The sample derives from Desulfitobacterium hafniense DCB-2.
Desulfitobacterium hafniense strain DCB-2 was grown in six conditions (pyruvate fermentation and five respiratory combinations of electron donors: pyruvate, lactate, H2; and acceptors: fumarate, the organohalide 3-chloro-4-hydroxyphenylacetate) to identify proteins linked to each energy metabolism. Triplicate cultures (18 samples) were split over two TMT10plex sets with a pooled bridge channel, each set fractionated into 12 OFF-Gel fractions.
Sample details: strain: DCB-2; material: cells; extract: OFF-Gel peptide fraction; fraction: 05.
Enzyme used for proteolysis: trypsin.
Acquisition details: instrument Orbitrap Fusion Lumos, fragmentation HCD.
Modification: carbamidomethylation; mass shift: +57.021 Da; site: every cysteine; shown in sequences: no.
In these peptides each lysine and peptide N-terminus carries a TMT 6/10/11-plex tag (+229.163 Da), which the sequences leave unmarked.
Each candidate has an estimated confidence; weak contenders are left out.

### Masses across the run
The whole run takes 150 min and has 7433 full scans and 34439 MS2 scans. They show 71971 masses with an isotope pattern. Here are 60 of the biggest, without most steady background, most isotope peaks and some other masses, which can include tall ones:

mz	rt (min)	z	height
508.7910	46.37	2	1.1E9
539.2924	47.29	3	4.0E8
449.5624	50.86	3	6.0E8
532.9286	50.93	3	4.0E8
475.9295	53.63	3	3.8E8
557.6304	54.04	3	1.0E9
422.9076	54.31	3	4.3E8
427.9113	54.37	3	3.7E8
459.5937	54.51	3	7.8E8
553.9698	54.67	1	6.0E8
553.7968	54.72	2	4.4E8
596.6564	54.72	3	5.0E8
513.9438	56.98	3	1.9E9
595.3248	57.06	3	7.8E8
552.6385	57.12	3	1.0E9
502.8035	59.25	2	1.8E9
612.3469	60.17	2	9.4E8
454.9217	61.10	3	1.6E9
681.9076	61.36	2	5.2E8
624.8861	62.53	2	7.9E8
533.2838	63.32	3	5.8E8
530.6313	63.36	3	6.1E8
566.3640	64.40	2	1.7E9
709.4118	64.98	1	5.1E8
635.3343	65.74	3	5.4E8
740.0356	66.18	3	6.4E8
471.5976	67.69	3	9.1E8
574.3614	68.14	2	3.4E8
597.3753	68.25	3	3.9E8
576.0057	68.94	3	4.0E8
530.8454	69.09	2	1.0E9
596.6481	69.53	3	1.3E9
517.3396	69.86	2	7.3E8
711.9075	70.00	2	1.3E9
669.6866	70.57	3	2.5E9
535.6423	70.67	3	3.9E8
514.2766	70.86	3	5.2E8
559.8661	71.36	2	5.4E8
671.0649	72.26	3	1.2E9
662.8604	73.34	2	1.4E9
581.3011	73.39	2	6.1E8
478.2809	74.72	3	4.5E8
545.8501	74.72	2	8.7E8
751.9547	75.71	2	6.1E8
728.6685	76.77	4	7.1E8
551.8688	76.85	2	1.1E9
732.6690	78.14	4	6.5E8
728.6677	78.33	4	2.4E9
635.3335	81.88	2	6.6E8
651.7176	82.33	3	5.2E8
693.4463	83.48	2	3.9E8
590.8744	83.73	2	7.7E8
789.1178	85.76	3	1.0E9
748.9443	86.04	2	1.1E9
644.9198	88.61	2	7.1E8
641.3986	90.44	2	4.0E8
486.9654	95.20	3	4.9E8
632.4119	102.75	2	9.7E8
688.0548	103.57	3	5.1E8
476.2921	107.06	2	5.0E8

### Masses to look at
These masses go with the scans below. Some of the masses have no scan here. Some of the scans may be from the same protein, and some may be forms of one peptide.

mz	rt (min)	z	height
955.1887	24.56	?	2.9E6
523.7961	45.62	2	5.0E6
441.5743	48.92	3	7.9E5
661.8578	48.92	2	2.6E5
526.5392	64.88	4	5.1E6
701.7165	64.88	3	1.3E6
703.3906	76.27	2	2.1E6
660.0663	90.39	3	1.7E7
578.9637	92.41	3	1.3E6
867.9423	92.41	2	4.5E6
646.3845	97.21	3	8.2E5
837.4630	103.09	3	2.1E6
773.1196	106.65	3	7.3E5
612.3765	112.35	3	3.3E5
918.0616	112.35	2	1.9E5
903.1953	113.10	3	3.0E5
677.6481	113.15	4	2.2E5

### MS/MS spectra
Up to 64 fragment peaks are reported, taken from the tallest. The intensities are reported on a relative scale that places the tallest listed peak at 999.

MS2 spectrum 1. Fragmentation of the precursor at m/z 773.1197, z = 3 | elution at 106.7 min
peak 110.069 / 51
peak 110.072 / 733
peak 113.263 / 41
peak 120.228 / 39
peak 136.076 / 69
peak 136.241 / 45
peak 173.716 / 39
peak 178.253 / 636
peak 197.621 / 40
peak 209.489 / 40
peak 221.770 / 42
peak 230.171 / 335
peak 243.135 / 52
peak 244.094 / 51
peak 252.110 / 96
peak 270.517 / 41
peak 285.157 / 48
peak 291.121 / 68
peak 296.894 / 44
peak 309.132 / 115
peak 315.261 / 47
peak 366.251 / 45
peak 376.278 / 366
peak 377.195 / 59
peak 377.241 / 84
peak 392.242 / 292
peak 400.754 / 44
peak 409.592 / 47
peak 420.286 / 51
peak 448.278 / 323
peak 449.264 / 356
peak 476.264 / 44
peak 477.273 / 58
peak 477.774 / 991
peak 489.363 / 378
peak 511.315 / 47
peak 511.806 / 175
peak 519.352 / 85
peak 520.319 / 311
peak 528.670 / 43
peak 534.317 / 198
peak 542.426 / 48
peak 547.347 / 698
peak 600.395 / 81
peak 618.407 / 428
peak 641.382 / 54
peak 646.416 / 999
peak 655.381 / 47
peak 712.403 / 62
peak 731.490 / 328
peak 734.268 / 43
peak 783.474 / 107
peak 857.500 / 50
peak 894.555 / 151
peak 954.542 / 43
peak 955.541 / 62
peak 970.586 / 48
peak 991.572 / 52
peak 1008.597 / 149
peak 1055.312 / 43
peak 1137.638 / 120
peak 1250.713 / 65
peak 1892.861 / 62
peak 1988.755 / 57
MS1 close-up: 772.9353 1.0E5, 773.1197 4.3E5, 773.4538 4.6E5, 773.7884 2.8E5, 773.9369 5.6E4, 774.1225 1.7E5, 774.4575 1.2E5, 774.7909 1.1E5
Assignment: FAVVHNGIIENYIELK
How sure: high, 99%
Explained peaks:
peak 110.069 / 51 <?>
peak 110.072 / 733 <imm H>
peak 113.263 / 41 <?>
peak 120.228 / 39 <?>
peak 136.076 / 69 <imm Y>
peak 136.241 / 45 <?>
peak 173.716 / 39 <?>
peak 178.253 / 636 <?>
peak 197.621 / 40 <?>
peak 209.489 / 40 <?>
peak 221.770 / 42 <?>
peak 230.171 / 335 <tag ion>
peak 243.135 / 52 <int(IE)>
peak 244.094 / 51 <int(EN)>
peak 252.110 / 96 <int(HN)>
peak 270.517 / 41 <?>
peak 285.157 / 48 <int(NGI)>
peak 291.121 / 68 <?>
peak 296.894 / 44 <?>
peak 309.132 / 115 <int(HNG)>
peak 315.261 / 47 <?>
peak 366.251 / 45 <y4^2>
peak 376.278 / 366 <y1>
peak 377.195 / 59 <?>
peak 377.241 / 84 <b1>
peak 392.242 / 292 <b5^2>
peak 400.754 / 44 <?>
peak 409.592 / 47 <?>
peak 420.286 / 51 <a2>
peak 448.278 / 323 <b2>
peak 449.264 / 356 <b6^2>
peak 476.264 / 44 <?>
peak 477.273 / 58 <?>
peak 477.774 / 991 <b7^2>
peak 489.363 / 378 <y2>
peak 511.315 / 47 <?>
peak 511.806 / 175 <?>
peak 519.352 / 85 <a3>
peak 520.319 / 311 <?>
peak 528.670 / 43 <?>
peak 534.317 / 198 <b8^2>
peak 542.426 / 48 <?>
peak 547.347 / 698 <b3>
peak 600.395 / 81 <y3-H2O>
peak 618.407 / 428 <y3>
peak 641.382 / 54 <?>
peak 646.416 / 999 <b4>
peak 655.381 / 47 <b10^2>
peak 712.403 / 62 <b11^2>
peak 731.490 / 328 <y4>
peak 734.268 / 43 <?>
peak 783.474 / 107 <b5>
peak 857.500 / 50 <?>
peak 894.555 / 151 <y5>
peak 954.542 / 43 <b7>
peak 955.541 / 62 <?>
peak 970.586 / 48 <?>
peak 991.572 / 52 <y6-NH3>
peak 1008.597 / 149 <y6>
peak 1055.312 / 43 <?>
peak 1137.638 / 120 <y7>
peak 1250.713 / 65 <?>
peak 1892.861 / 62 <?>
peak 1988.755 / 57 <?>

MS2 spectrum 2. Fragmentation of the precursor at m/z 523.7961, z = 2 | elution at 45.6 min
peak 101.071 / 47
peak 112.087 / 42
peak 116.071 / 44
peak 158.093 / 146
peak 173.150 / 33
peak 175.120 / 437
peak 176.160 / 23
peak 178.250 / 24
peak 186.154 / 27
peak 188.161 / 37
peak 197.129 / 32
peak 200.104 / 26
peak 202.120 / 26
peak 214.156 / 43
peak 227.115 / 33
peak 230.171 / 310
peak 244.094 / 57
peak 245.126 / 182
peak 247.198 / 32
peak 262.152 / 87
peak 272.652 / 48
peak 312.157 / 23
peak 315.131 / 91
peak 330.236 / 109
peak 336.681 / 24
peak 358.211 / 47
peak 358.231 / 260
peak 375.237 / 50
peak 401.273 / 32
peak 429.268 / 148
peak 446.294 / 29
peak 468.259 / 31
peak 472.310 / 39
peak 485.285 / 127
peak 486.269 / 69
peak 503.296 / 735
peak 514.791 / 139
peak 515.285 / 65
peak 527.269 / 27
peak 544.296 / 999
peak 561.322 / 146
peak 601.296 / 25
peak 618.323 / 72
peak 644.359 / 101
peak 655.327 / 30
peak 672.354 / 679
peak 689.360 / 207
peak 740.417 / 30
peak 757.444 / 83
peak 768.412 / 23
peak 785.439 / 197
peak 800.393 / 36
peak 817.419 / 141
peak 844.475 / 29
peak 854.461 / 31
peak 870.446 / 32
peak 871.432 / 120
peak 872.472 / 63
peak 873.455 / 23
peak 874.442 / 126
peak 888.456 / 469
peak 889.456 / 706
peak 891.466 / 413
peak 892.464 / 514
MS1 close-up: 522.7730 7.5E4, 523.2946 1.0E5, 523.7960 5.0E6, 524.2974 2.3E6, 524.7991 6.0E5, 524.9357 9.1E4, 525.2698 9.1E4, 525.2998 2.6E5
Assignment: QADQLSR
How sure: high, 99%
Explained peaks:
peak 101.071 / 47 <imm Q>
peak 112.087 / 42 <imm R-NH3>
peak 116.071 / 44 <?>
peak 158.093 / 146 <y1-NH3>
peak 173.150 / 33 <?>
peak 175.120 / 437 <y1>
peak 176.160 / 23 <?>
peak 178.250 / 24 <?>
peak 186.154 / 27 <?>
peak 188.161 / 37 <?>
peak 197.129 / 32 <?>
peak 200.104 / 26 <?>
peak 202.120 / 26 <?>
peak 214.156 / 43 <?>
peak 227.115 / 33 <?>
peak 230.171 / 310 <tag ion>
peak 244.094 / 57 <int(DQ)>
peak 245.126 / 182 <y2-NH3>
peak 247.198 / 32 <?>
peak 262.152 / 87 <y2>
peak 272.652 / 48 <?>
peak 312.157 / 23 <?>
peak 315.131 / 91 <int(ADQ)>
peak 330.236 / 109 <a1>
peak 336.681 / 24 <?>
peak 358.211 / 47 <y3-NH3>
peak 358.231 / 260 <b1>
peak 375.237 / 50 <y3>
peak 401.273 / 32 <a2>
peak 429.268 / 148 <b2>
peak 446.294 / 29 <?>
peak 468.259 / 31 <?>
peak 472.310 / 39 <?>
peak 485.285 / 127 <y4-H2O>
peak 486.269 / 69 <y4-NH3>
peak 503.296 / 735 <y4>
peak 514.791 / 139 <prec-H2O^2>
peak 515.285 / 65 <prec-NH3^2>
peak 527.269 / 27 <b3-NH3>
peak 544.296 / 999 <b3>
peak 561.322 / 146 <?>
peak 601.296 / 25 <y5-NH3>
peak 618.323 / 72 <y5>
peak 644.359 / 101 <a4>
peak 655.327 / 30 <b4-NH3>
peak 672.354 / 679 <b4>
peak 689.360 / 207 <y6>
peak 740.417 / 30 <?>
peak 757.444 / 83 <a5>
peak 768.412 / 23 <b5-NH3>
peak 785.439 / 197 <b5>
peak 800.393 / 36 <?>
peak 817.419 / 141 <?>
peak 844.475 / 29 <a6>
peak 854.461 / 31 <b6-H2O>
peak 870.446 / 32 <?>
peak 871.432 / 120 <?>
peak 872.472 / 63 <b6>
peak 873.455 / 23 <?>
peak 874.442 / 126 <?>
peak 888.456 / 469 <?>
peak 889.456 / 706 <?>
peak 891.466 / 413 <?>
peak 892.464 / 514 <?>

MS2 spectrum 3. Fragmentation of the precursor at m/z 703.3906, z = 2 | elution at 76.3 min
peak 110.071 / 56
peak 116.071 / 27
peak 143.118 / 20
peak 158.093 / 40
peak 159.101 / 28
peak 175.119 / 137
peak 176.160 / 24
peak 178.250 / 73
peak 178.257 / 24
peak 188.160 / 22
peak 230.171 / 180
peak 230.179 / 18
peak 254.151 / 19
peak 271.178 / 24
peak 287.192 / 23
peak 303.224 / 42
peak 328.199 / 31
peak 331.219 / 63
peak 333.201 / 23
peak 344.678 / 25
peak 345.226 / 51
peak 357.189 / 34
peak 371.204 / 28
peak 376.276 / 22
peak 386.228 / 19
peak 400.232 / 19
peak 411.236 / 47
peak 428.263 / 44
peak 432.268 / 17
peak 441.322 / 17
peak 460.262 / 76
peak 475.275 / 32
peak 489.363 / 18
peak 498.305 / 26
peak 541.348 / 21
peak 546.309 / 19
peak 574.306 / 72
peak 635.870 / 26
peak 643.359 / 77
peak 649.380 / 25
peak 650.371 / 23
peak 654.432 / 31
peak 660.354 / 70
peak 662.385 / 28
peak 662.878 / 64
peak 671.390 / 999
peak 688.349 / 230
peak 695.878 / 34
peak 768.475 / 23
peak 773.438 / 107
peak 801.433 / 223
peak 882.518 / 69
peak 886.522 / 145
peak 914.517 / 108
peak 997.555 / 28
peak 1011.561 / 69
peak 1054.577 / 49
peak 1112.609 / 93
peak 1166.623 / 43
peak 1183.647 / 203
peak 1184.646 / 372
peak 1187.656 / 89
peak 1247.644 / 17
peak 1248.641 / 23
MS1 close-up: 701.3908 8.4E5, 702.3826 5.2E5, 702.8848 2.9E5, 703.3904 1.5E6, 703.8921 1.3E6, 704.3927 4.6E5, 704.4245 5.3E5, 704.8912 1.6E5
Assignment: TENNLIM(ox)GIR
How sure: high, 99%
Explained peaks:
peak 110.071 / 56 <?>
peak 116.071 / 27 <?>
peak 143.118 / 20 <?>
peak 158.093 / 40 <y1-NH3>
peak 159.101 / 28 <?>
peak 175.119 / 137 <y1>
peak 176.160 / 24 <?>
peak 178.250 / 73 <?>
peak 178.257 / 24 <?>
peak 188.160 / 22 <?>
peak 230.171 / 180 <tag ion>
peak 230.179 / 18 <?>
peak 254.151 / 19 <?>
peak 271.178 / 24 <y2-NH3>
peak 287.192 / 23 <?>
peak 303.224 / 42 <a1>
peak 328.199 / 31 <y3-NH3>
peak 331.219 / 63 <b1>
peak 333.201 / 23 <?>
peak 344.678 / 25 <?>
peak 345.226 / 51 <y3>
peak 357.189 / 34 <?>
peak 371.204 / 28 <?>
peak 376.276 / 22 <?>
peak 386.228 / 19 <?>
peak 400.232 / 19 <?>
peak 411.236 / 47 <?>
peak 428.263 / 44 <y4-CH4SO>
peak 432.268 / 17 <a2>
peak 441.322 / 17 <?>
peak 460.262 / 76 <b2>
peak 475.275 / 32 <?>
peak 489.363 / 18 <?>
peak 498.305 / 26 <?>
peak 541.348 / 21 <y5-CH4SO>
peak 546.309 / 19 <a3>
peak 574.306 / 72 <b3>
peak 635.870 / 26 <?>
peak 643.359 / 77 <?>
peak 649.380 / 25 <?>
peak 650.371 / 23 <?>
peak 654.432 / 31 <y6-CH4SO>
peak 660.354 / 70 <a4>
peak 662.385 / 28 <?>
peak 662.878 / 64 <?>
peak 671.390 / 999 <prec-CH4SO^2>
peak 688.349 / 230 <b4>
peak 695.878 / 34 <?>
peak 768.475 / 23 <y7-CH4SO>
peak 773.438 / 107 <a5>
peak 801.433 / 223 <b5>
peak 882.518 / 69 <y8-CH4SO>
peak 886.522 / 145 <a6>
peak 914.517 / 108 <b6>
peak 997.555 / 28 <b7-CH4SO>
peak 1011.561 / 69 <y9-CH4SO>
peak 1054.577 / 49 <b8-CH4SO>
peak 1112.609 / 93 <?>
peak 1166.623 / 43 <?>
peak 1183.647 / 203 <?>
peak 1184.646 / 372 <?>
peak 1187.656 / 89 <?>
peak 1247.644 / 17 <?>
peak 1248.641 / 23 <?>

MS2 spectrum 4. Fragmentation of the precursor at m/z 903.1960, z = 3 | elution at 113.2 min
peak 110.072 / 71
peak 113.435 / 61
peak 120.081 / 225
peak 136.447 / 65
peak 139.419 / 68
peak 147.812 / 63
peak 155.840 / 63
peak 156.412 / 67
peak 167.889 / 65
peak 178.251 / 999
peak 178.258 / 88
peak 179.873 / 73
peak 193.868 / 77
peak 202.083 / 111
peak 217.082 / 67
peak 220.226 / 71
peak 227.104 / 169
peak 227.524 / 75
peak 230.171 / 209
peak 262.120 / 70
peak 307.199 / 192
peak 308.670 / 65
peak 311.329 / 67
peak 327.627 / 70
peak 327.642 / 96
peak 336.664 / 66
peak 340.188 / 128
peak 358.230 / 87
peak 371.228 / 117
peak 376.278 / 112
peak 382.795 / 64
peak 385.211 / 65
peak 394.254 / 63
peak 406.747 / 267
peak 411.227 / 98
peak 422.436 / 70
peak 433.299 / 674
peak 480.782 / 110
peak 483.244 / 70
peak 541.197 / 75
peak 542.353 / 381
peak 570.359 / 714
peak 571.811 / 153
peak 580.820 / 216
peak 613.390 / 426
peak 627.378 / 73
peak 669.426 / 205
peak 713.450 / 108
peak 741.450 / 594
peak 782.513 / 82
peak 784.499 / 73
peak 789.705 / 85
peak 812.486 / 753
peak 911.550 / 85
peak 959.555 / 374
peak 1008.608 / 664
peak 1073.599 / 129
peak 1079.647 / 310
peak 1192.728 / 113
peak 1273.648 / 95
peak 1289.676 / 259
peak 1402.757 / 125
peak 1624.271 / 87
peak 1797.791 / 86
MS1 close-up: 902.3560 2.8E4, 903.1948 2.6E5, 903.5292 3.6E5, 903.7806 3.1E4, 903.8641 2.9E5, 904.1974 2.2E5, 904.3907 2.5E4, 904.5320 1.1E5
Assignment: QALAQAFNSEIILAPEIVHGK
How sure: high, 99%
Explained peaks:
peak 110.072 / 71 <imm H>
peak 113.435 / 61 <?>
peak 120.081 / 225 <imm F>
peak 136.447 / 65 <?>
peak 139.419 / 68 <?>
peak 147.812 / 63 <?>
peak 155.840 / 63 <?>
peak 156.412 / 67 <?>
peak 167.889 / 65 <?>
peak 178.251 / 999 <?>
peak 178.258 / 88 <?>
peak 179.873 / 73 <?>
peak 193.868 / 77 <?>
peak 202.083 / 111 <int(NS)>
peak 217.082 / 67 <int(SE)>
peak 220.226 / 71 <?>
peak 227.104 / 169 <int(PE)>
peak 227.524 / 75 <?>
peak 230.171 / 209 <tag ion>
peak 262.120 / 70 <int(FN)>
peak 307.199 / 192 <?>
peak 308.670 / 65 <?>
peak 311.329 / 67 <?>
peak 327.627 / 70 <?>
peak 327.642 / 96 <?>
peak 336.664 / 66 <?>
peak 340.188 / 128 <int(PEI)>
peak 358.230 / 87 <b1>
peak 371.228 / 117 <?>
peak 376.278 / 112 <y1>
peak 382.795 / 64 <?>
peak 385.211 / 65 <?>
peak 394.254 / 63 <?>
peak 406.747 / 267 <?>
peak 411.227 / 98 <int(LAPE)>
peak 422.436 / 70 <?>
peak 433.299 / 674 <y2>
peak 480.782 / 110 <?>
peak 483.244 / 70 <?>
peak 541.197 / 75 <?>
peak 542.353 / 381 <b3>
peak 570.359 / 714 <y3>
peak 571.811 / 153 <?>
peak 580.820 / 216 <?>
peak 613.390 / 426 <b4>
peak 627.378 / 73 <?>
peak 669.426 / 205 <y4>
peak 713.450 / 108 <a5>
peak 741.450 / 594 <b5>
peak 782.513 / 82 <y5>
peak 784.499 / 73 <?>
peak 789.705 / 85 <?>
peak 812.486 / 753 <b6>
peak 911.550 / 85 <y6>
peak 959.555 / 374 <b7>
peak 1008.608 / 664 <y7>
peak 1073.599 / 129 <b8>
peak 1079.647 / 310 <y8>
peak 1192.728 / 113 <y9>
peak 1273.648 / 95 <?>
peak 1289.676 / 259 <b10>
peak 1402.757 / 125 <b11>
peak 1624.271 / 87 <?>
peak 1797.791 / 86 <?>

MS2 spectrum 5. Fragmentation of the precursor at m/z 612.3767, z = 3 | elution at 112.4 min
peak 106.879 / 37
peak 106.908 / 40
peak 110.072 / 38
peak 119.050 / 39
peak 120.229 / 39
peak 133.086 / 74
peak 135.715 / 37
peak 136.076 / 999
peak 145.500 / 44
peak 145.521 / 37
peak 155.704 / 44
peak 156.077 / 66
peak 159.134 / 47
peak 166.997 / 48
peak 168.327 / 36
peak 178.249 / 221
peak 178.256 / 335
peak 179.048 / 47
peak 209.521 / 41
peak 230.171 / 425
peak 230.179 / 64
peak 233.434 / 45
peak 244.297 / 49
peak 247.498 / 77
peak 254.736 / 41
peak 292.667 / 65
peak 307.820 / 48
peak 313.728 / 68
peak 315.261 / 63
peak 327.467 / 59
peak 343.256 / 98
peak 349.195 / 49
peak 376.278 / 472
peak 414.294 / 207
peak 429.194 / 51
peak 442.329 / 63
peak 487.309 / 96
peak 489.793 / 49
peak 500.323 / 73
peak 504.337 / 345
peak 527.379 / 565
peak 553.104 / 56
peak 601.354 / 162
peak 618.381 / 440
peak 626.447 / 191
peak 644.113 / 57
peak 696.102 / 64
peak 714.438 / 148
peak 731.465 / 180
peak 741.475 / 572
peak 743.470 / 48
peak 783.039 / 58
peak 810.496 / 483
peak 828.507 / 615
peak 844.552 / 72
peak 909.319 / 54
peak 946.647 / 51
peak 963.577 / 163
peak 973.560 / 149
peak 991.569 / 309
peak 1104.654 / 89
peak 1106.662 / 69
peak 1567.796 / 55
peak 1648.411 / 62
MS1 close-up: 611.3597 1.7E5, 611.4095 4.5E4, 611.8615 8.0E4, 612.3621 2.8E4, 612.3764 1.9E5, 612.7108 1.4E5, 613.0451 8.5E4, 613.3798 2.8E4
Assignment: IALVDSYLLNQK
How sure: high, 99%
Explained peaks:
peak 106.879 / 37 <?>
peak 106.908 / 40 <?>
peak 110.072 / 38 <?>
peak 119.050 / 39 <?>
peak 120.229 / 39 <?>
peak 133.086 / 74 <?>
peak 135.715 / 37 <?>
peak 136.076 / 999 <imm Y>
peak 145.500 / 44 <?>
peak 145.521 / 37 <?>
peak 155.704 / 44 <?>
peak 156.077 / 66 <?>
peak 159.134 / 47 <?>
peak 166.997 / 48 <?>
peak 168.327 / 36 <?>
peak 178.249 / 221 <?>
peak 178.256 / 335 <?>
peak 179.048 / 47 <?>
peak 209.521 / 41 <?>
peak 230.171 / 425 <tag ion>
peak 230.179 / 64 <?>
peak 233.434 / 45 <?>
peak 244.297 / 49 <?>
peak 247.498 / 77 <?>
peak 254.736 / 41 <?>
peak 292.667 / 65 <?>
peak 307.820 / 48 <?>
peak 313.728 / 68 <?>
peak 315.261 / 63 <a1>
peak 327.467 / 59 <?>
peak 343.256 / 98 <b1>
peak 349.195 / 49 <?>
peak 376.278 / 472 <y1>
peak 414.294 / 207 <b2>
peak 429.194 / 51 <?>
peak 442.329 / 63 <?>
peak 487.309 / 96 <y2-NH3>
peak 489.793 / 49 <?>
peak 500.323 / 73 <?>
peak 504.337 / 345 <y2>
peak 527.379 / 565 <b3>
peak 553.104 / 56 <?>
peak 601.354 / 162 <y3-NH3>
peak 618.381 / 440 <y3>
peak 626.447 / 191 <b4>
peak 644.113 / 57 <?>
peak 696.102 / 64 <?>
peak 714.438 / 148 <y4-NH3>
peak 731.465 / 180 <y4>
peak 741.475 / 572 <b5>
peak 743.470 / 48 <?>
peak 783.039 / 58 <?>
peak 810.496 / 483 <b6-H2O>
peak 828.507 / 615 <b6>
peak 844.552 / 72 <y5>
peak 909.319 / 54 <?>
peak 946.647 / 51 <?>
peak 963.577 / 163 <a7>
peak 973.560 / 149 <b7-H2O>
peak 991.569 / 309 <b7>
peak 1104.654 / 89 <b8>
peak 1106.662 / 69 <?>
peak 1567.796 / 55 <?>
peak 1648.411 / 62 <?>

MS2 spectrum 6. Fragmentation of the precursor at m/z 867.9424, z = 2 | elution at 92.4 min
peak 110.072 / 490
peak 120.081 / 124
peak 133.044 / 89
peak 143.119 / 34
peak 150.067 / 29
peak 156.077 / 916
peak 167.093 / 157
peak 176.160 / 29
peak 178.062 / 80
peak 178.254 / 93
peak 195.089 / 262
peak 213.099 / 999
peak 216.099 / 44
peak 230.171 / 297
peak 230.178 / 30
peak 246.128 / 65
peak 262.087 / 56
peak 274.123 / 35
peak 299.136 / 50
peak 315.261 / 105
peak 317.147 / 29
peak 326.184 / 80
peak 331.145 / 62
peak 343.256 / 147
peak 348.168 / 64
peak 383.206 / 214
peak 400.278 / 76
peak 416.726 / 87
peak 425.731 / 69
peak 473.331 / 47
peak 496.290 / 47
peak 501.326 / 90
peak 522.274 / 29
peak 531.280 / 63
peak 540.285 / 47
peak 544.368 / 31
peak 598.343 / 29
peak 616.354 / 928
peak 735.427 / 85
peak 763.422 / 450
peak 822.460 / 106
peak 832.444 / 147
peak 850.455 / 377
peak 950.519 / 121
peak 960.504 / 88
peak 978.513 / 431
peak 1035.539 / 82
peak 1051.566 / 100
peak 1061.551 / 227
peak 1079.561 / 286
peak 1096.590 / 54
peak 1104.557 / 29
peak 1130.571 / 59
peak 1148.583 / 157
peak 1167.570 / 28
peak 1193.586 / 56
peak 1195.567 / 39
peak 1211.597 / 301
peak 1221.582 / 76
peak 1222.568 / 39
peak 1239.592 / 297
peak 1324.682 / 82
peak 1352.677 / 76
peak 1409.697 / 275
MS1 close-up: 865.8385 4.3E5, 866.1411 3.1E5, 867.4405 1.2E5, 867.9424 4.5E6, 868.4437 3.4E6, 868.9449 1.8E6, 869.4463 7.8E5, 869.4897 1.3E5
Assignment: LGTDFSQTCIGIGH
How sure: high, 99%
Explained peaks:
peak 110.072 / 490 <imm H>
peak 120.081 / 124 <imm F>
peak 133.044 / 89 <imm C(cam)>
peak 143.119 / 34 <?>
peak 150.067 / 29 <?>
peak 156.077 / 916 <y1>
peak 167.093 / 157 <?>
peak 176.160 / 29 <?>
peak 178.062 / 80 <?>
peak 178.254 / 93 <?>
peak 195.089 / 262 <y2-H2O>
peak 213.099 / 999 <y2>
peak 216.099 / 44 <int(SQ)>
peak 230.171 / 297 <tag ion>
peak 230.178 / 30 <?>
peak 246.128 / 65 <int(CI-CO)>
peak 262.087 / 56 <int(TC)>
peak 274.123 / 35 <int(CI)>
peak 299.136 / 50 <int(SQT-H2O)>
peak 315.261 / 105 <a1>
peak 317.147 / 29 <int(SQT)>
peak 326.184 / 80 <y3>
peak 331.145 / 62 <int(CIG)>
peak 343.256 / 147 <b1>
peak 348.168 / 64 <?>
peak 383.206 / 214 <y4>
peak 400.278 / 76 <b2>
peak 416.726 / 87 <?>
peak 425.731 / 69 <?>
peak 473.331 / 47 <a3>
peak 496.290 / 47 <y5>
peak 501.326 / 90 <b3>
peak 522.274 / 29 <?>
peak 531.280 / 63 <?>
peak 540.285 / 47 <?>
peak 544.368 / 31 <?>
peak 598.343 / 29 <b4-H2O>
peak 616.354 / 928 <b4>
peak 735.427 / 85 <a5>
peak 763.422 / 450 <b5>
peak 822.460 / 106 <a6>
peak 832.444 / 147 <b6-H2O>
peak 850.455 / 377 <b6>
peak 950.519 / 121 <a7>
peak 960.504 / 88 <b7-H2O>
peak 978.513 / 431 <b7>
peak 1035.539 / 82 <?>
peak 1051.566 / 100 <a8>
peak 1061.551 / 227 <b8-H2O>
peak 1079.561 / 286 <b8>
peak 1096.590 / 54 <?>
peak 1104.557 / 29 <?>
peak 1130.571 / 59 <?>
peak 1148.583 / 157 <?>
peak 1167.570 / 28 <?>
peak 1193.586 / 56 <?>
peak 1195.567 / 39 <?>
peak 1211.597 / 301 <a9>
peak 1221.582 / 76 <b9-H2O>
peak 1222.568 / 39 <b9-NH3>
peak 1239.592 / 297 <b9>
peak 1324.682 / 82 <a10>
peak 1352.677 / 76 <b10>
peak 1409.697 / 275 <b11>

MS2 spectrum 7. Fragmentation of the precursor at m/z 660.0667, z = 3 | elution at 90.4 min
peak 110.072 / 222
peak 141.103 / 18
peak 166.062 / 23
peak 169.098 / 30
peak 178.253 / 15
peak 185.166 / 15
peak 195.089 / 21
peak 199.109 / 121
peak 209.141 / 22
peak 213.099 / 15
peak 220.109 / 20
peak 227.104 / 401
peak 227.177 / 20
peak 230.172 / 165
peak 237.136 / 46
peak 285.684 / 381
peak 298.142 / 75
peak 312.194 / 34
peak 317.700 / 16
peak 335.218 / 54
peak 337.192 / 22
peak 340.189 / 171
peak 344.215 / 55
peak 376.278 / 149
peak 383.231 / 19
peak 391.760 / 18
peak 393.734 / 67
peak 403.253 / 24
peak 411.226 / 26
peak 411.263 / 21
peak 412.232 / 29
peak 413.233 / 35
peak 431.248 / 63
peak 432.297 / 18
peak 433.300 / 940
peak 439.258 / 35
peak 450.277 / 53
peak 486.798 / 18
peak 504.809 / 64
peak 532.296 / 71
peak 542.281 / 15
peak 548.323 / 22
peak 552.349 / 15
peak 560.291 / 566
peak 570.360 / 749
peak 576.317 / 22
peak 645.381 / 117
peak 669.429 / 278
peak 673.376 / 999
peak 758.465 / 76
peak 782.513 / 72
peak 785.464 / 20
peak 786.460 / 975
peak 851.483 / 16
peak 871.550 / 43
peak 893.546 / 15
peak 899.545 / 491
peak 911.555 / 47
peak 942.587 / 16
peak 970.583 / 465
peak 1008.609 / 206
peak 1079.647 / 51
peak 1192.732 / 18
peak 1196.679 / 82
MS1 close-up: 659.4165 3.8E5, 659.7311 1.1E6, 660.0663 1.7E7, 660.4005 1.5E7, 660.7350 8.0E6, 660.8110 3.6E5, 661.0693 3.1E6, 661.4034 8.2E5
Relative to scan 4, the neutral mass is about 729.39 Da lighter. The peaks in common include scan 4's y2, y3, y4, y5, y6, y7, y8 and y9. Shifted by that mass: that scan's b8 to 344.215 (b1 here), b10 to 560.291 (b3 here), b11 to 673.376 (b4 here).
Assignment: NSEIILAPEIVHGK
How sure: high, 99%
Explained peaks:
peak 110.072 / 222 <imm H>
peak 141.103 / 18 <int(AP-CO)>
peak 166.062 / 23 <?>
peak 169.098 / 30 <int(AP)>
peak 178.253 / 15 <?>
peak 185.166 / 15 <?>
peak 195.089 / 21 <int(HG)>
peak 199.109 / 121 <int(PE-CO)>
peak 209.141 / 22 <int(VH-CO)>
peak 213.099 / 15 <?>
peak 220.109 / 20 <?>
peak 227.104 / 401 <int(PE)>
peak 227.177 / 20 <int(II)>
peak 230.172 / 165 <tag ion>
peak 237.136 / 46 <int(VH)>
peak 285.684 / 381 <y3^2>
peak 298.142 / 75 <int(APE)>
peak 312.194 / 34 <?>
peak 317.700 / 16 <?>
peak 335.218 / 54 <y4^2>
peak 337.192 / 22 <?>
peak 340.189 / 171 <int(PEI)>
peak 344.215 / 55 <b1>
peak 376.278 / 149 <y1>
peak 383.231 / 19 <?>
peak 391.760 / 18 <y5^2>
peak 393.734 / 67 <?>
peak 403.253 / 24 <a2>
peak 411.226 / 26 <int(LAPE)>
peak 411.263 / 21 <?>
peak 412.232 / 29 <?>
peak 413.233 / 35 <b2-H2O>
peak 431.248 / 63 <b2>
peak 432.297 / 18 <?>
peak 433.300 / 940 <y2>
peak 439.258 / 35 <int(PEIV)>
peak 450.277 / 53 <?>
peak 486.798 / 18 <?>
peak 504.809 / 64 <y7^2>
peak 532.296 / 71 <a3>
peak 542.281 / 15 <b3-H2O>
peak 548.323 / 22 <?>
peak 552.349 / 15 <y3-H2O>
peak 560.291 / 566 <b3>
peak 570.360 / 749 <y3>
peak 576.317 / 22 <int(PEIVH)>
peak 645.381 / 117 <a4>
peak 669.429 / 278 <y4>
peak 673.376 / 999 <b4>
peak 758.465 / 76 <a5>
peak 782.513 / 72 <y5>
peak 785.464 / 20 <?>
peak 786.460 / 975 <b5>
peak 851.483 / 16 <?>
peak 871.550 / 43 <a6>
peak 893.546 / 15 <y6-H2O>
peak 899.545 / 491 <b6>
peak 911.555 / 47 <y6>
peak 942.587 / 16 <a7>
peak 970.583 / 465 <b7>
peak 1008.609 / 206 <y7>
peak 1079.647 / 51 <y8>
peak 1192.732 / 18 <y9>
peak 1196.679 / 82 <b9>

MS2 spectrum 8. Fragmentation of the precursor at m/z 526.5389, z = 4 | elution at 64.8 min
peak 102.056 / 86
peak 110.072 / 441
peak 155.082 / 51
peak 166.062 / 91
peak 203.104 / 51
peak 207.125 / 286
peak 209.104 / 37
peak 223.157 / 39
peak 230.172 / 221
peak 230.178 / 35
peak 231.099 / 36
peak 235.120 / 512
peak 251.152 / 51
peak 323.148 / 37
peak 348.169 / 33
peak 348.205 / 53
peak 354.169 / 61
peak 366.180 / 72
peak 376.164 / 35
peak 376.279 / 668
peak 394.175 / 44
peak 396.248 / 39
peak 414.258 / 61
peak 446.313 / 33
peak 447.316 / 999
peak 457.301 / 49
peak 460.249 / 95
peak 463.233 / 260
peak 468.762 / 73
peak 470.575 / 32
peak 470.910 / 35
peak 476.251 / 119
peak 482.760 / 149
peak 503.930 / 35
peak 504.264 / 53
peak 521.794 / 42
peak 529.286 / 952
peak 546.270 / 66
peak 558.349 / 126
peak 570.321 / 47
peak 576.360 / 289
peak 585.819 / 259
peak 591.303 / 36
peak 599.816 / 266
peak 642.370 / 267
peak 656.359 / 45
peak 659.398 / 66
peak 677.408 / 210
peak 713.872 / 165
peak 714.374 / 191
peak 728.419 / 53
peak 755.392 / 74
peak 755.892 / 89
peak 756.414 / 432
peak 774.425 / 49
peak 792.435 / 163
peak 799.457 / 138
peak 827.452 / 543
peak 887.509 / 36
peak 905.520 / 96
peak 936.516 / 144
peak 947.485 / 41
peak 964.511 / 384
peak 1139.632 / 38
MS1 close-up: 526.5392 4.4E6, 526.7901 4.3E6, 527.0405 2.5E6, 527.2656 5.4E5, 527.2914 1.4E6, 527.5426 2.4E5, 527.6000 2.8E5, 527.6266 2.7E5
Assignment: PSDLNAHPHLDTEAK
How sure: high, 99%
Explained peaks:
peak 102.056 / 86 <imm E>
peak 110.072 / 441 <imm H>
peak 155.082 / 51 <?>
peak 166.062 / 91 <?>
peak 203.104 / 51 <int(TE-CO)>
peak 207.125 / 286 <int(HP-CO)>
peak 209.104 / 37 <int(AH)>
peak 223.157 / 39 <int(HL-CO)>
peak 230.172 / 221 <tag ion>
peak 230.178 / 35 <?>
peak 231.099 / 36 <int(TE)>
peak 235.120 / 512 <int(HP)>
peak 251.152 / 51 <int(HL)>
peak 323.148 / 37 <int(NAH)>
peak 348.169 / 33 <?>
peak 348.205 / 53 <int(PHL)>
peak 354.169 / 61 <?>
peak 366.180 / 72 <int(HLD)>
peak 376.164 / 35 <?>
peak 376.279 / 668 <y1>
peak 394.175 / 44 <?>
peak 396.248 / 39 <b2-H2O>
peak 414.258 / 61 <b2>
peak 446.313 / 33 <?>
peak 447.316 / 999 <y2>
peak 457.301 / 49 <?>
peak 460.249 / 95 <?>
peak 463.233 / 260 <int(PHLD)>
peak 468.762 / 73 <?>
peak 470.575 / 32 <?>
peak 470.910 / 35 <?>
peak 476.251 / 119 <b11^3>
peak 482.760 / 149 <b7^2>
peak 503.930 / 35 <?>
peak 504.264 / 53 <?>
peak 521.794 / 42 <y7^2>
peak 529.286 / 952 <b3>
peak 546.270 / 66 <?>
peak 558.349 / 126 <y3-H2O>
peak 570.321 / 47 <y8^2>
peak 576.360 / 289 <y3>
peak 585.819 / 259 <?>
peak 591.303 / 36 <b9-NH3^2>
peak 599.816 / 266 <b9^2>
peak 642.370 / 267 <b4>
peak 656.359 / 45 <b10^2>
peak 659.398 / 66 <y4-H2O>
peak 677.408 / 210 <y4>
peak 713.872 / 165 <b11^2>
peak 714.374 / 191 <b11^2 13C>
peak 728.419 / 53 <a5>
peak 755.392 / 74 <b12-H2O^2>
peak 755.892 / 89 <b12-H2O^2 13C>
peak 756.414 / 432 <b5>
peak 774.425 / 49 <y5-H2O>
peak 792.435 / 163 <y5>
peak 799.457 / 138 <a6>
peak 827.452 / 543 <b6>
peak 887.509 / 36 <y6-H2O>
peak 905.520 / 96 <y6>
peak 936.516 / 144 <a7>
peak 947.485 / 41 <b7-NH3>
peak 964.511 / 384 <b7>
peak 1139.632 / 38 <y8>

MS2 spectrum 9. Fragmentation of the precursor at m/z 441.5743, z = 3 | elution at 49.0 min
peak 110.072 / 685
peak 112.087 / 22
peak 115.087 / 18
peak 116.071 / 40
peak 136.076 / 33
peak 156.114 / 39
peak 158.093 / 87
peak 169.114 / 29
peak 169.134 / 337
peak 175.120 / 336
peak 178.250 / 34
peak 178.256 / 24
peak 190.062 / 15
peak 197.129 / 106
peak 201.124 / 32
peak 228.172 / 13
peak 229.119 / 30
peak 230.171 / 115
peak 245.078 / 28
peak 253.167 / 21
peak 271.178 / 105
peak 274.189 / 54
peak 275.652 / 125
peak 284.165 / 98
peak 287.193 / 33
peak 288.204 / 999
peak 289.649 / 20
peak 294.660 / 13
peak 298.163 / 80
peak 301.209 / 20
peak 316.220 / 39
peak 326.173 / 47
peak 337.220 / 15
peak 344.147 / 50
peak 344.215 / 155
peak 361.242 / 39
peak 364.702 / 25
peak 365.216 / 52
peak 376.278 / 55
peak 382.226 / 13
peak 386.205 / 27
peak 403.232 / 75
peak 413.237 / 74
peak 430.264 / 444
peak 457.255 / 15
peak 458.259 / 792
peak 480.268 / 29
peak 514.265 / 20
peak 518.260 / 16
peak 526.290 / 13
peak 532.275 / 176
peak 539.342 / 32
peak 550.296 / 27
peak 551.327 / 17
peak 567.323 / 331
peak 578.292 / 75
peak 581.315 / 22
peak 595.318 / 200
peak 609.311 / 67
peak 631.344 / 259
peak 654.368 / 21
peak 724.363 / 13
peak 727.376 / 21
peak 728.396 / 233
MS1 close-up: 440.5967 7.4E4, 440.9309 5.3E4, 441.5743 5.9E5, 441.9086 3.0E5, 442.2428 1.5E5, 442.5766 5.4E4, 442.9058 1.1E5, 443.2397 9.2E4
Assignment: GGNHPVQ(deam)DLR
How sure: high, 99%
Explained peaks:
peak 110.072 / 685 <imm H>
peak 112.087 / 22 <imm R-NH3>
peak 115.087 / 18 <?>
peak 116.071 / 40 <?>
peak 136.076 / 33 <?>
peak 156.114 / 39 <?>
peak 158.093 / 87 <y1-NH3>
peak 169.114 / 29 <?>
peak 169.134 / 337 <int(PV-CO)>
peak 175.120 / 336 <y1>
peak 178.250 / 34 <?>
peak 178.256 / 24 <?>
peak 190.062 / 15 <?>
peak 197.129 / 106 <int(PV)>
peak 201.124 / 32 <int(VQ(deam)-CO)>
peak 228.172 / 13 <?>
peak 229.119 / 30 <int(VQ(deam))>
peak 230.171 / 115 <tag ion>
peak 245.078 / 28 <int(Q(deam)D)>
peak 253.167 / 21 <?>
peak 271.178 / 105 <y2-NH3>
peak 274.189 / 54 <?>
peak 275.652 / 125 <?>
peak 284.165 / 98 <?>
peak 287.193 / 33 <b1>
peak 288.204 / 999 <y2>
peak 289.649 / 20 <b4-NH3^2>
peak 294.660 / 13 <?>
peak 298.163 / 80 <b4^2>
peak 301.209 / 20 <?>
peak 316.220 / 39 <a2>
peak 326.173 / 47 <int(PVQ(deam))>
peak 337.220 / 15 <?>
peak 344.147 / 50 <int(VQ(deam)D)>
peak 344.215 / 155 <b2>
peak 361.242 / 39 <?>
peak 364.702 / 25 <y6^2>
peak 365.216 / 52 <?>
peak 376.278 / 55 <?>
peak 382.226 / 13 <?>
peak 386.205 / 27 <y3-NH3>
peak 403.232 / 75 <y3>
peak 413.237 / 74 <?>
peak 430.264 / 444 <a3>
peak 457.255 / 15 <?>
peak 458.259 / 792 <b3>
peak 480.268 / 29 <?>
peak 514.265 / 20 <y4-H2O>
peak 518.260 / 16 <b8^2>
peak 526.290 / 13 <?>
peak 532.275 / 176 <y4>
peak 539.342 / 32 <?>
peak 550.296 / 27 <?>
peak 551.327 / 17 <?>
peak 567.323 / 331 <a4>
peak 578.292 / 75 <b4-NH3>
peak 581.315 / 22 <?>
peak 595.318 / 200 <b4>
peak 609.311 / 67 <?>
peak 631.344 / 259 <y5>
peak 654.368 / 21 <?>
peak 724.363 / 13 <?>
peak 727.376 / 21 <?>
peak 728.396 / 233 <y6>

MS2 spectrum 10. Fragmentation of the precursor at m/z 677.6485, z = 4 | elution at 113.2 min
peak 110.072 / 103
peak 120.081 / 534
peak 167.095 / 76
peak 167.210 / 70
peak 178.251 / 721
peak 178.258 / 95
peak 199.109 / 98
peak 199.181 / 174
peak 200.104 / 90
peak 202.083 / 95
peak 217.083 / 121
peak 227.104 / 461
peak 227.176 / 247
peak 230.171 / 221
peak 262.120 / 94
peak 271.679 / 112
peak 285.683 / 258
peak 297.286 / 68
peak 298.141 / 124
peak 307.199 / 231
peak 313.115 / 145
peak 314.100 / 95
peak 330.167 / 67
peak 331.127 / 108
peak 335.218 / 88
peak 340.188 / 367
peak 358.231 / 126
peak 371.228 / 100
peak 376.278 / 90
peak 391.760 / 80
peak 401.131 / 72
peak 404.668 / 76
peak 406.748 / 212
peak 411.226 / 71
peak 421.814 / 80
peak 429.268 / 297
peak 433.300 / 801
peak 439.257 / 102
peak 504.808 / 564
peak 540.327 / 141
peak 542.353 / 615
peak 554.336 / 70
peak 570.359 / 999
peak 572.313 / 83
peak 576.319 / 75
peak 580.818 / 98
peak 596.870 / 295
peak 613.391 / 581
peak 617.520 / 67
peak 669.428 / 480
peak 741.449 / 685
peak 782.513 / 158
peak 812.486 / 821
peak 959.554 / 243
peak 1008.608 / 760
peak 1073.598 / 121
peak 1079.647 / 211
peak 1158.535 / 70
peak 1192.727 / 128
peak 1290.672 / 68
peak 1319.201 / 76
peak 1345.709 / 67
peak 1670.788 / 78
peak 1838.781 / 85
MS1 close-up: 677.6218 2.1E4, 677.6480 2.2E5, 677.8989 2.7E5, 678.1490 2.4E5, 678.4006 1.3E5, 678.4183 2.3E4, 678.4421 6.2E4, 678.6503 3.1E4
Same neutral mass as scan 4, at another charge and at about the same time. Shared peaks include scan 4's y1, y2, y3, y4, y5, y7, y8 and y9.
Assignment: QALAQAFNSEIILAPEIVHGK
How sure: high, 99%
Explained peaks:
peak 110.072 / 103 <imm H>
peak 120.081 / 534 <imm F>
peak 167.095 / 76 <?>
peak 167.210 / 70 <?>
peak 178.251 / 721 <?>
peak 178.258 / 95 <?>
peak 199.109 / 98 <int(PE-CO)>
peak 199.181 / 174 <int(II-CO)>
peak 200.104 / 90 <int(AQ)>
peak 202.083 / 95 <int(NS)>
peak 217.083 / 121 <int(SE)>
peak 227.104 / 461 <int(PE)>
peak 227.176 / 247 <int(II)>
peak 230.171 / 221 <tag ion>
peak 262.120 / 94 <int(FN)>
peak 271.679 / 112 <?>
peak 285.683 / 258 <y3^2>
peak 297.286 / 68 <?>
peak 298.141 / 124 <int(APE)>
peak 307.199 / 231 <?>
peak 313.115 / 145 <int(NSE-H2O)>
peak 314.100 / 95 <?>
peak 330.167 / 67 <int(SEI)>
peak 331.127 / 108 <int(NSE)>
peak 335.218 / 88 <y4^2>
peak 340.188 / 367 <int(PEI)>
peak 358.231 / 126 <b1>
peak 371.228 / 100 <?>
peak 376.278 / 90 <y1>
peak 391.760 / 80 <y5^2>
peak 401.131 / 72 <?>
peak 404.668 / 76 <?>
peak 406.748 / 212 <?>
peak 411.226 / 71 <int(LAPE)>
peak 421.814 / 80 <?>
peak 429.268 / 297 <b2>
peak 433.300 / 801 <y2>
peak 439.257 / 102 <int(PEIV)>
peak 504.808 / 564 <y7^2>
peak 540.327 / 141 <y8^2>
peak 542.353 / 615 <b3>
peak 554.336 / 70 <?>
peak 570.359 / 999 <y3>
peak 572.313 / 83 <?>
peak 576.319 / 75 <int(PEIVH)>
peak 580.818 / 98 <?>
peak 596.870 / 295 <y9^2>
peak 613.391 / 581 <b4>
peak 617.520 / 67 <?>
peak 669.428 / 480 <y4>
peak 741.449 / 685 <b5>
peak 782.513 / 158 <y5>
peak 812.486 / 821 <b6>
peak 959.554 / 243 <b7>
peak 1008.608 / 760 <y7>
peak 1073.598 / 121 <b8>
peak 1079.647 / 211 <y8>
peak 1158.535 / 70 <?>
peak 1192.727 / 128 <y9>
peak 1290.672 / 68 <?>
peak 1319.201 / 76 <?>
peak 1345.709 / 67 <?>
peak 1670.788 / 78 <?>
peak 1838.781 / 85 <?>

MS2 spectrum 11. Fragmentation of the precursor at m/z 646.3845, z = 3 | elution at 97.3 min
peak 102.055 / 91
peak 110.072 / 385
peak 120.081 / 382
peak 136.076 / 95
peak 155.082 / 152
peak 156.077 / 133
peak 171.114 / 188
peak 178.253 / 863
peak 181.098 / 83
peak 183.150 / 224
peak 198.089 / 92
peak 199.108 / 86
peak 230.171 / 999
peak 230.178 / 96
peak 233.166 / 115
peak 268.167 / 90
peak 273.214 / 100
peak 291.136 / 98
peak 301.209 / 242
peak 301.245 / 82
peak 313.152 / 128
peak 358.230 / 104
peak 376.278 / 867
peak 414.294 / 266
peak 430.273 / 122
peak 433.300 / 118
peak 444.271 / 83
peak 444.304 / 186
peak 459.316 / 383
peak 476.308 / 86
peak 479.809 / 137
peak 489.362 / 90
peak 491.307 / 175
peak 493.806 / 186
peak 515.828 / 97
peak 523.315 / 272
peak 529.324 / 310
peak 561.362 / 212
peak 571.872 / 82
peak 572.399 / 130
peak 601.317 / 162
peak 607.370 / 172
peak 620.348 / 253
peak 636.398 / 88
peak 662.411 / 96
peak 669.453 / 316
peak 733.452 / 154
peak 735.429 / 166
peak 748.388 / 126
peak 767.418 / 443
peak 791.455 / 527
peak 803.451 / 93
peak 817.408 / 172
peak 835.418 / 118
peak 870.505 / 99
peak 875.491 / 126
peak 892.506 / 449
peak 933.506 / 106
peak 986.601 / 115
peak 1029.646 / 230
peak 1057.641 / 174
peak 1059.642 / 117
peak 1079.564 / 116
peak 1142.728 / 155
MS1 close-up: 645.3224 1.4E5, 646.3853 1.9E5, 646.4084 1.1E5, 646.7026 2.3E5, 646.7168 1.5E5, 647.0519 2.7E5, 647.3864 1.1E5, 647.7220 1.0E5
Assignment: VRPFGTVAIFEDK
How sure: high, 99%
Explained peaks:
peak 102.055 / 91 <imm E>
peak 110.072 / 385 <?>
peak 120.081 / 382 <imm F>
peak 136.076 / 95 <?>
peak 155.082 / 152 <?>
peak 156.077 / 133 <?>
peak 171.114 / 188 <?>
peak 178.253 / 863 <?>
peak 181.098 / 83 <?>
peak 183.150 / 224 <?>
peak 198.089 / 92 <?>
peak 199.108 / 86 <?>
peak 230.171 / 999 <tag ion>
peak 230.178 / 96 <?>
peak 233.166 / 115 <?>
peak 268.167 / 90 <?>
peak 273.214 / 100 <?>
peak 291.136 / 98 <?>
peak 301.209 / 242 <?>
peak 301.245 / 82 <a1>
peak 313.152 / 128 <?>
peak 358.230 / 104 <?>
peak 376.278 / 867 <y1>
peak 414.294 / 266 <?>
peak 430.273 / 122 <?>
peak 433.300 / 118 <?>
peak 444.271 / 83 <b6^2>
peak 444.304 / 186 <?>
peak 459.316 / 383 <?>
peak 476.308 / 86 <?>
peak 479.809 / 137 <?>
peak 489.362 / 90 <?>
peak 491.307 / 175 <y2>
peak 493.806 / 186 <b7^2>
peak 515.828 / 97 <?>
peak 523.315 / 272 <?>
peak 529.324 / 310 <b8^2>
peak 561.362 / 212 <?>
peak 571.872 / 82 <?>
peak 572.399 / 130 <?>
peak 601.317 / 162 <?>
peak 607.370 / 172 <?>
peak 620.348 / 253 <y3>
peak 636.398 / 88 <?>
peak 662.411 / 96 <?>
peak 669.453 / 316 <?>
peak 733.452 / 154 <?>
peak 735.429 / 166 <?>
peak 748.388 / 126 <?>
peak 767.418 / 443 <y4>
peak 791.455 / 527 <?>
peak 803.451 / 93 <?>
peak 817.408 / 172 <?>
peak 835.418 / 118 <?>
peak 870.505 / 99 <b6-NH3>
peak 875.491 / 126 <?>
peak 892.506 / 449 <?>
peak 933.506 / 106 <?>
peak 986.601 / 115 <b7>
peak 1029.646 / 230 <a8>
peak 1057.641 / 174 <b8>
peak 1059.642 / 117 <?>
peak 1079.564 / 116 <?>
peak 1142.728 / 155 <?>

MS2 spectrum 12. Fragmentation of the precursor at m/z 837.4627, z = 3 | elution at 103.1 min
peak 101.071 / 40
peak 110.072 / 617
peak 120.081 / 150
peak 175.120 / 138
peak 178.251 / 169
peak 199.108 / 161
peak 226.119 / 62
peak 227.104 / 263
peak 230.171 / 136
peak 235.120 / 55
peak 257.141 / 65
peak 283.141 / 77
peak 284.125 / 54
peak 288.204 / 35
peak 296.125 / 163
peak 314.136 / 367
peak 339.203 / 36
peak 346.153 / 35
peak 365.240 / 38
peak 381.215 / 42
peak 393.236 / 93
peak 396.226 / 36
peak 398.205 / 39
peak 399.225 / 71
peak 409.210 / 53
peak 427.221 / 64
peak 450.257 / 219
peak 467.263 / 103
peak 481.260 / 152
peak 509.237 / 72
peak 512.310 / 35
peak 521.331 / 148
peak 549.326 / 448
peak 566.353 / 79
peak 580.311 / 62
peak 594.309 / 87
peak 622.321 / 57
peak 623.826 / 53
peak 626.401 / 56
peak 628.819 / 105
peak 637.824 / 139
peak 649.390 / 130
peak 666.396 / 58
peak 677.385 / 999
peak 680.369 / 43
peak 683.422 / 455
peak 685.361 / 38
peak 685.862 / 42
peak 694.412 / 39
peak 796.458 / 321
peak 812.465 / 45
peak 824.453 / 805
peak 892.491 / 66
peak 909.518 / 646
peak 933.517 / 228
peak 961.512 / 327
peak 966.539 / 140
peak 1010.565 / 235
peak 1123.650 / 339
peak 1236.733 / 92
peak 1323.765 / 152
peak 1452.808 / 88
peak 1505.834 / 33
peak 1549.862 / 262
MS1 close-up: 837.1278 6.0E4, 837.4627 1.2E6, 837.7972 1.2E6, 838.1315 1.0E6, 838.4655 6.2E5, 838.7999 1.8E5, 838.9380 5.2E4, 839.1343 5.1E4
Assignment: YGVQFHPESILTPEGPQILR
How sure: high, 99%
Explained peaks:
peak 101.071 / 40 <imm Q>
peak 110.072 / 617 <imm H>
peak 120.081 / 150 <imm F>
peak 175.120 / 138 <y1>
peak 178.251 / 169 <?>
peak 199.108 / 161 <int(TP)>
peak 226.119 / 62 <int(PQ)>
peak 227.104 / 263 <int(PE)>
peak 230.171 / 136 <tag ion>
peak 235.120 / 55 <int(HP)>
peak 257.141 / 65 <?>
peak 283.141 / 77 <int(GPQ)>
peak 284.125 / 54 <int(PEG)>
peak 288.204 / 35 <y2>
peak 296.125 / 163 <int(PES-H2O)>
peak 314.136 / 367 <int(PES)>
peak 339.203 / 36 <int(PQI)>
peak 346.153 / 35 <?>
peak 365.240 / 38 <a1>
peak 381.215 / 42 <?>
peak 393.236 / 93 <b1>
peak 396.226 / 36 <int(GPQI)>
peak 398.205 / 39 <?>
peak 399.225 / 71 <?>
peak 409.210 / 53 <?>
peak 427.221 / 64 <int(PESI)>
peak 450.257 / 219 <b2>
peak 467.263 / 103 <?>
peak 481.260 / 152 <b6^2>
peak 509.237 / 72 <int(PEGPQ)>
peak 512.310 / 35 <?>
peak 521.331 / 148 <a3>
peak 549.326 / 448 <b3>
peak 566.353 / 79 <?>
peak 580.311 / 62 <?>
peak 594.309 / 87 <b8^2>
peak 622.321 / 57 <int(PEGPQI)>
peak 623.826 / 53 <?>
peak 626.401 / 56 <y5>
peak 628.819 / 105 <b9-H2O^2>
peak 637.824 / 139 <b9^2>
peak 649.390 / 130 <a4>
peak 666.396 / 58 <y6-NH3>
peak 677.385 / 999 <b4>
peak 680.369 / 43 <?>
peak 683.422 / 455 <y6>
peak 685.361 / 38 <b10-H2O^2>
peak 685.862 / 42 <b10-H2O^2 13C>
peak 694.412 / 39 <?>
peak 796.458 / 321 <a5>
peak 812.465 / 45 <y7>
peak 824.453 / 805 <b5>
peak 892.491 / 66 <y8-NH3>
peak 909.518 / 646 <y8>
peak 933.517 / 228 <a6>
peak 961.512 / 327 <b6>
peak 966.539 / 140 <?>
peak 1010.565 / 235 <y9>
peak 1123.650 / 339 <y10>
peak 1236.733 / 92 <y11>
peak 1323.765 / 152 <y12>
peak 1452.808 / 88 <y13>
peak 1505.834 / 33 <?>
peak 1549.862 / 262 <y14>

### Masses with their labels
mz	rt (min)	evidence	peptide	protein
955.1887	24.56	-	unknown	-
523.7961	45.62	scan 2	QADQLSR	Septicolysin (B8FQS1)
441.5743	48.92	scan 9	GGNHPVQ(deam)DLR	carA
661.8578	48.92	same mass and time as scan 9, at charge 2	GGNHPVQ(deam)DLR	carA
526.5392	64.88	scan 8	PSDLNAHPHLDTEAK	glmS
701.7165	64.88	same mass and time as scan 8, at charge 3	PSDLNAHPHLDTEAK	glmS
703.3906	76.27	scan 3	TENNLIM(ox)GIR	Glutamine amidotransferase of anthranilate synthase (B8FVH9)
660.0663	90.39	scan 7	NSEIILAPEIVHGK	Glutamine amidotransferase of anthranilate synthase (B8FVH9)
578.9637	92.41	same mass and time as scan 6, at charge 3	LGTDFSQTCIGIGH	glmS
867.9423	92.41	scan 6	LGTDFSQTCIGIGH	glmS
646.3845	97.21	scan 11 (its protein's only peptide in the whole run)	VRPFGTVAIFEDK	Pyridoxamine 5'-phosphate oxidase-related FMN-binding (B8FS17) (rests on one peptide)
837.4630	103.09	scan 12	YGVQFHPESILTPEGPQILR	Glutamine amidotransferase of anthranilate synthase (B8FVH9)
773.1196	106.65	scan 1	FAVVHNGIIENYIELK	glmS
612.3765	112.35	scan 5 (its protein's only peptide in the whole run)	IALVDSYLLNQK	Putative gluconeogenesis factor (B8FXW5) (rests on one peptide)
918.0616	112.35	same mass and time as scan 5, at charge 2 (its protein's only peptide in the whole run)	IALVDSYLLNQK	Putative gluconeogenesis factor (B8FXW5) (rests on one peptide)
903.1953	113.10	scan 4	QALAQAFNSEIILAPEIVHGK	Glutamine amidotransferase of anthranilate synthase (B8FVH9)
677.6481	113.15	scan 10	QALAQAFNSEIILAPEIVHGK	Glutamine amidotransferase of anthranilate synthase (B8FVH9)

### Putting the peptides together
- Scans 1, 6 and 8: 3 peptides of Glutamine--fructose-6-phosphate aminotransferase [isomerizing] (glmS, B8FX13). These scans cover residues 58-71 and 80-110 of its 607 residues.
- Scans 3, 4, 7, 10 and 12: 4 peptides of Glutamine amidotransferase of anthranilate synthase (Dhaf_4376, B8FVH9). These scans cover residues 89-109, 153-162 and 169-188 of its 197 residues.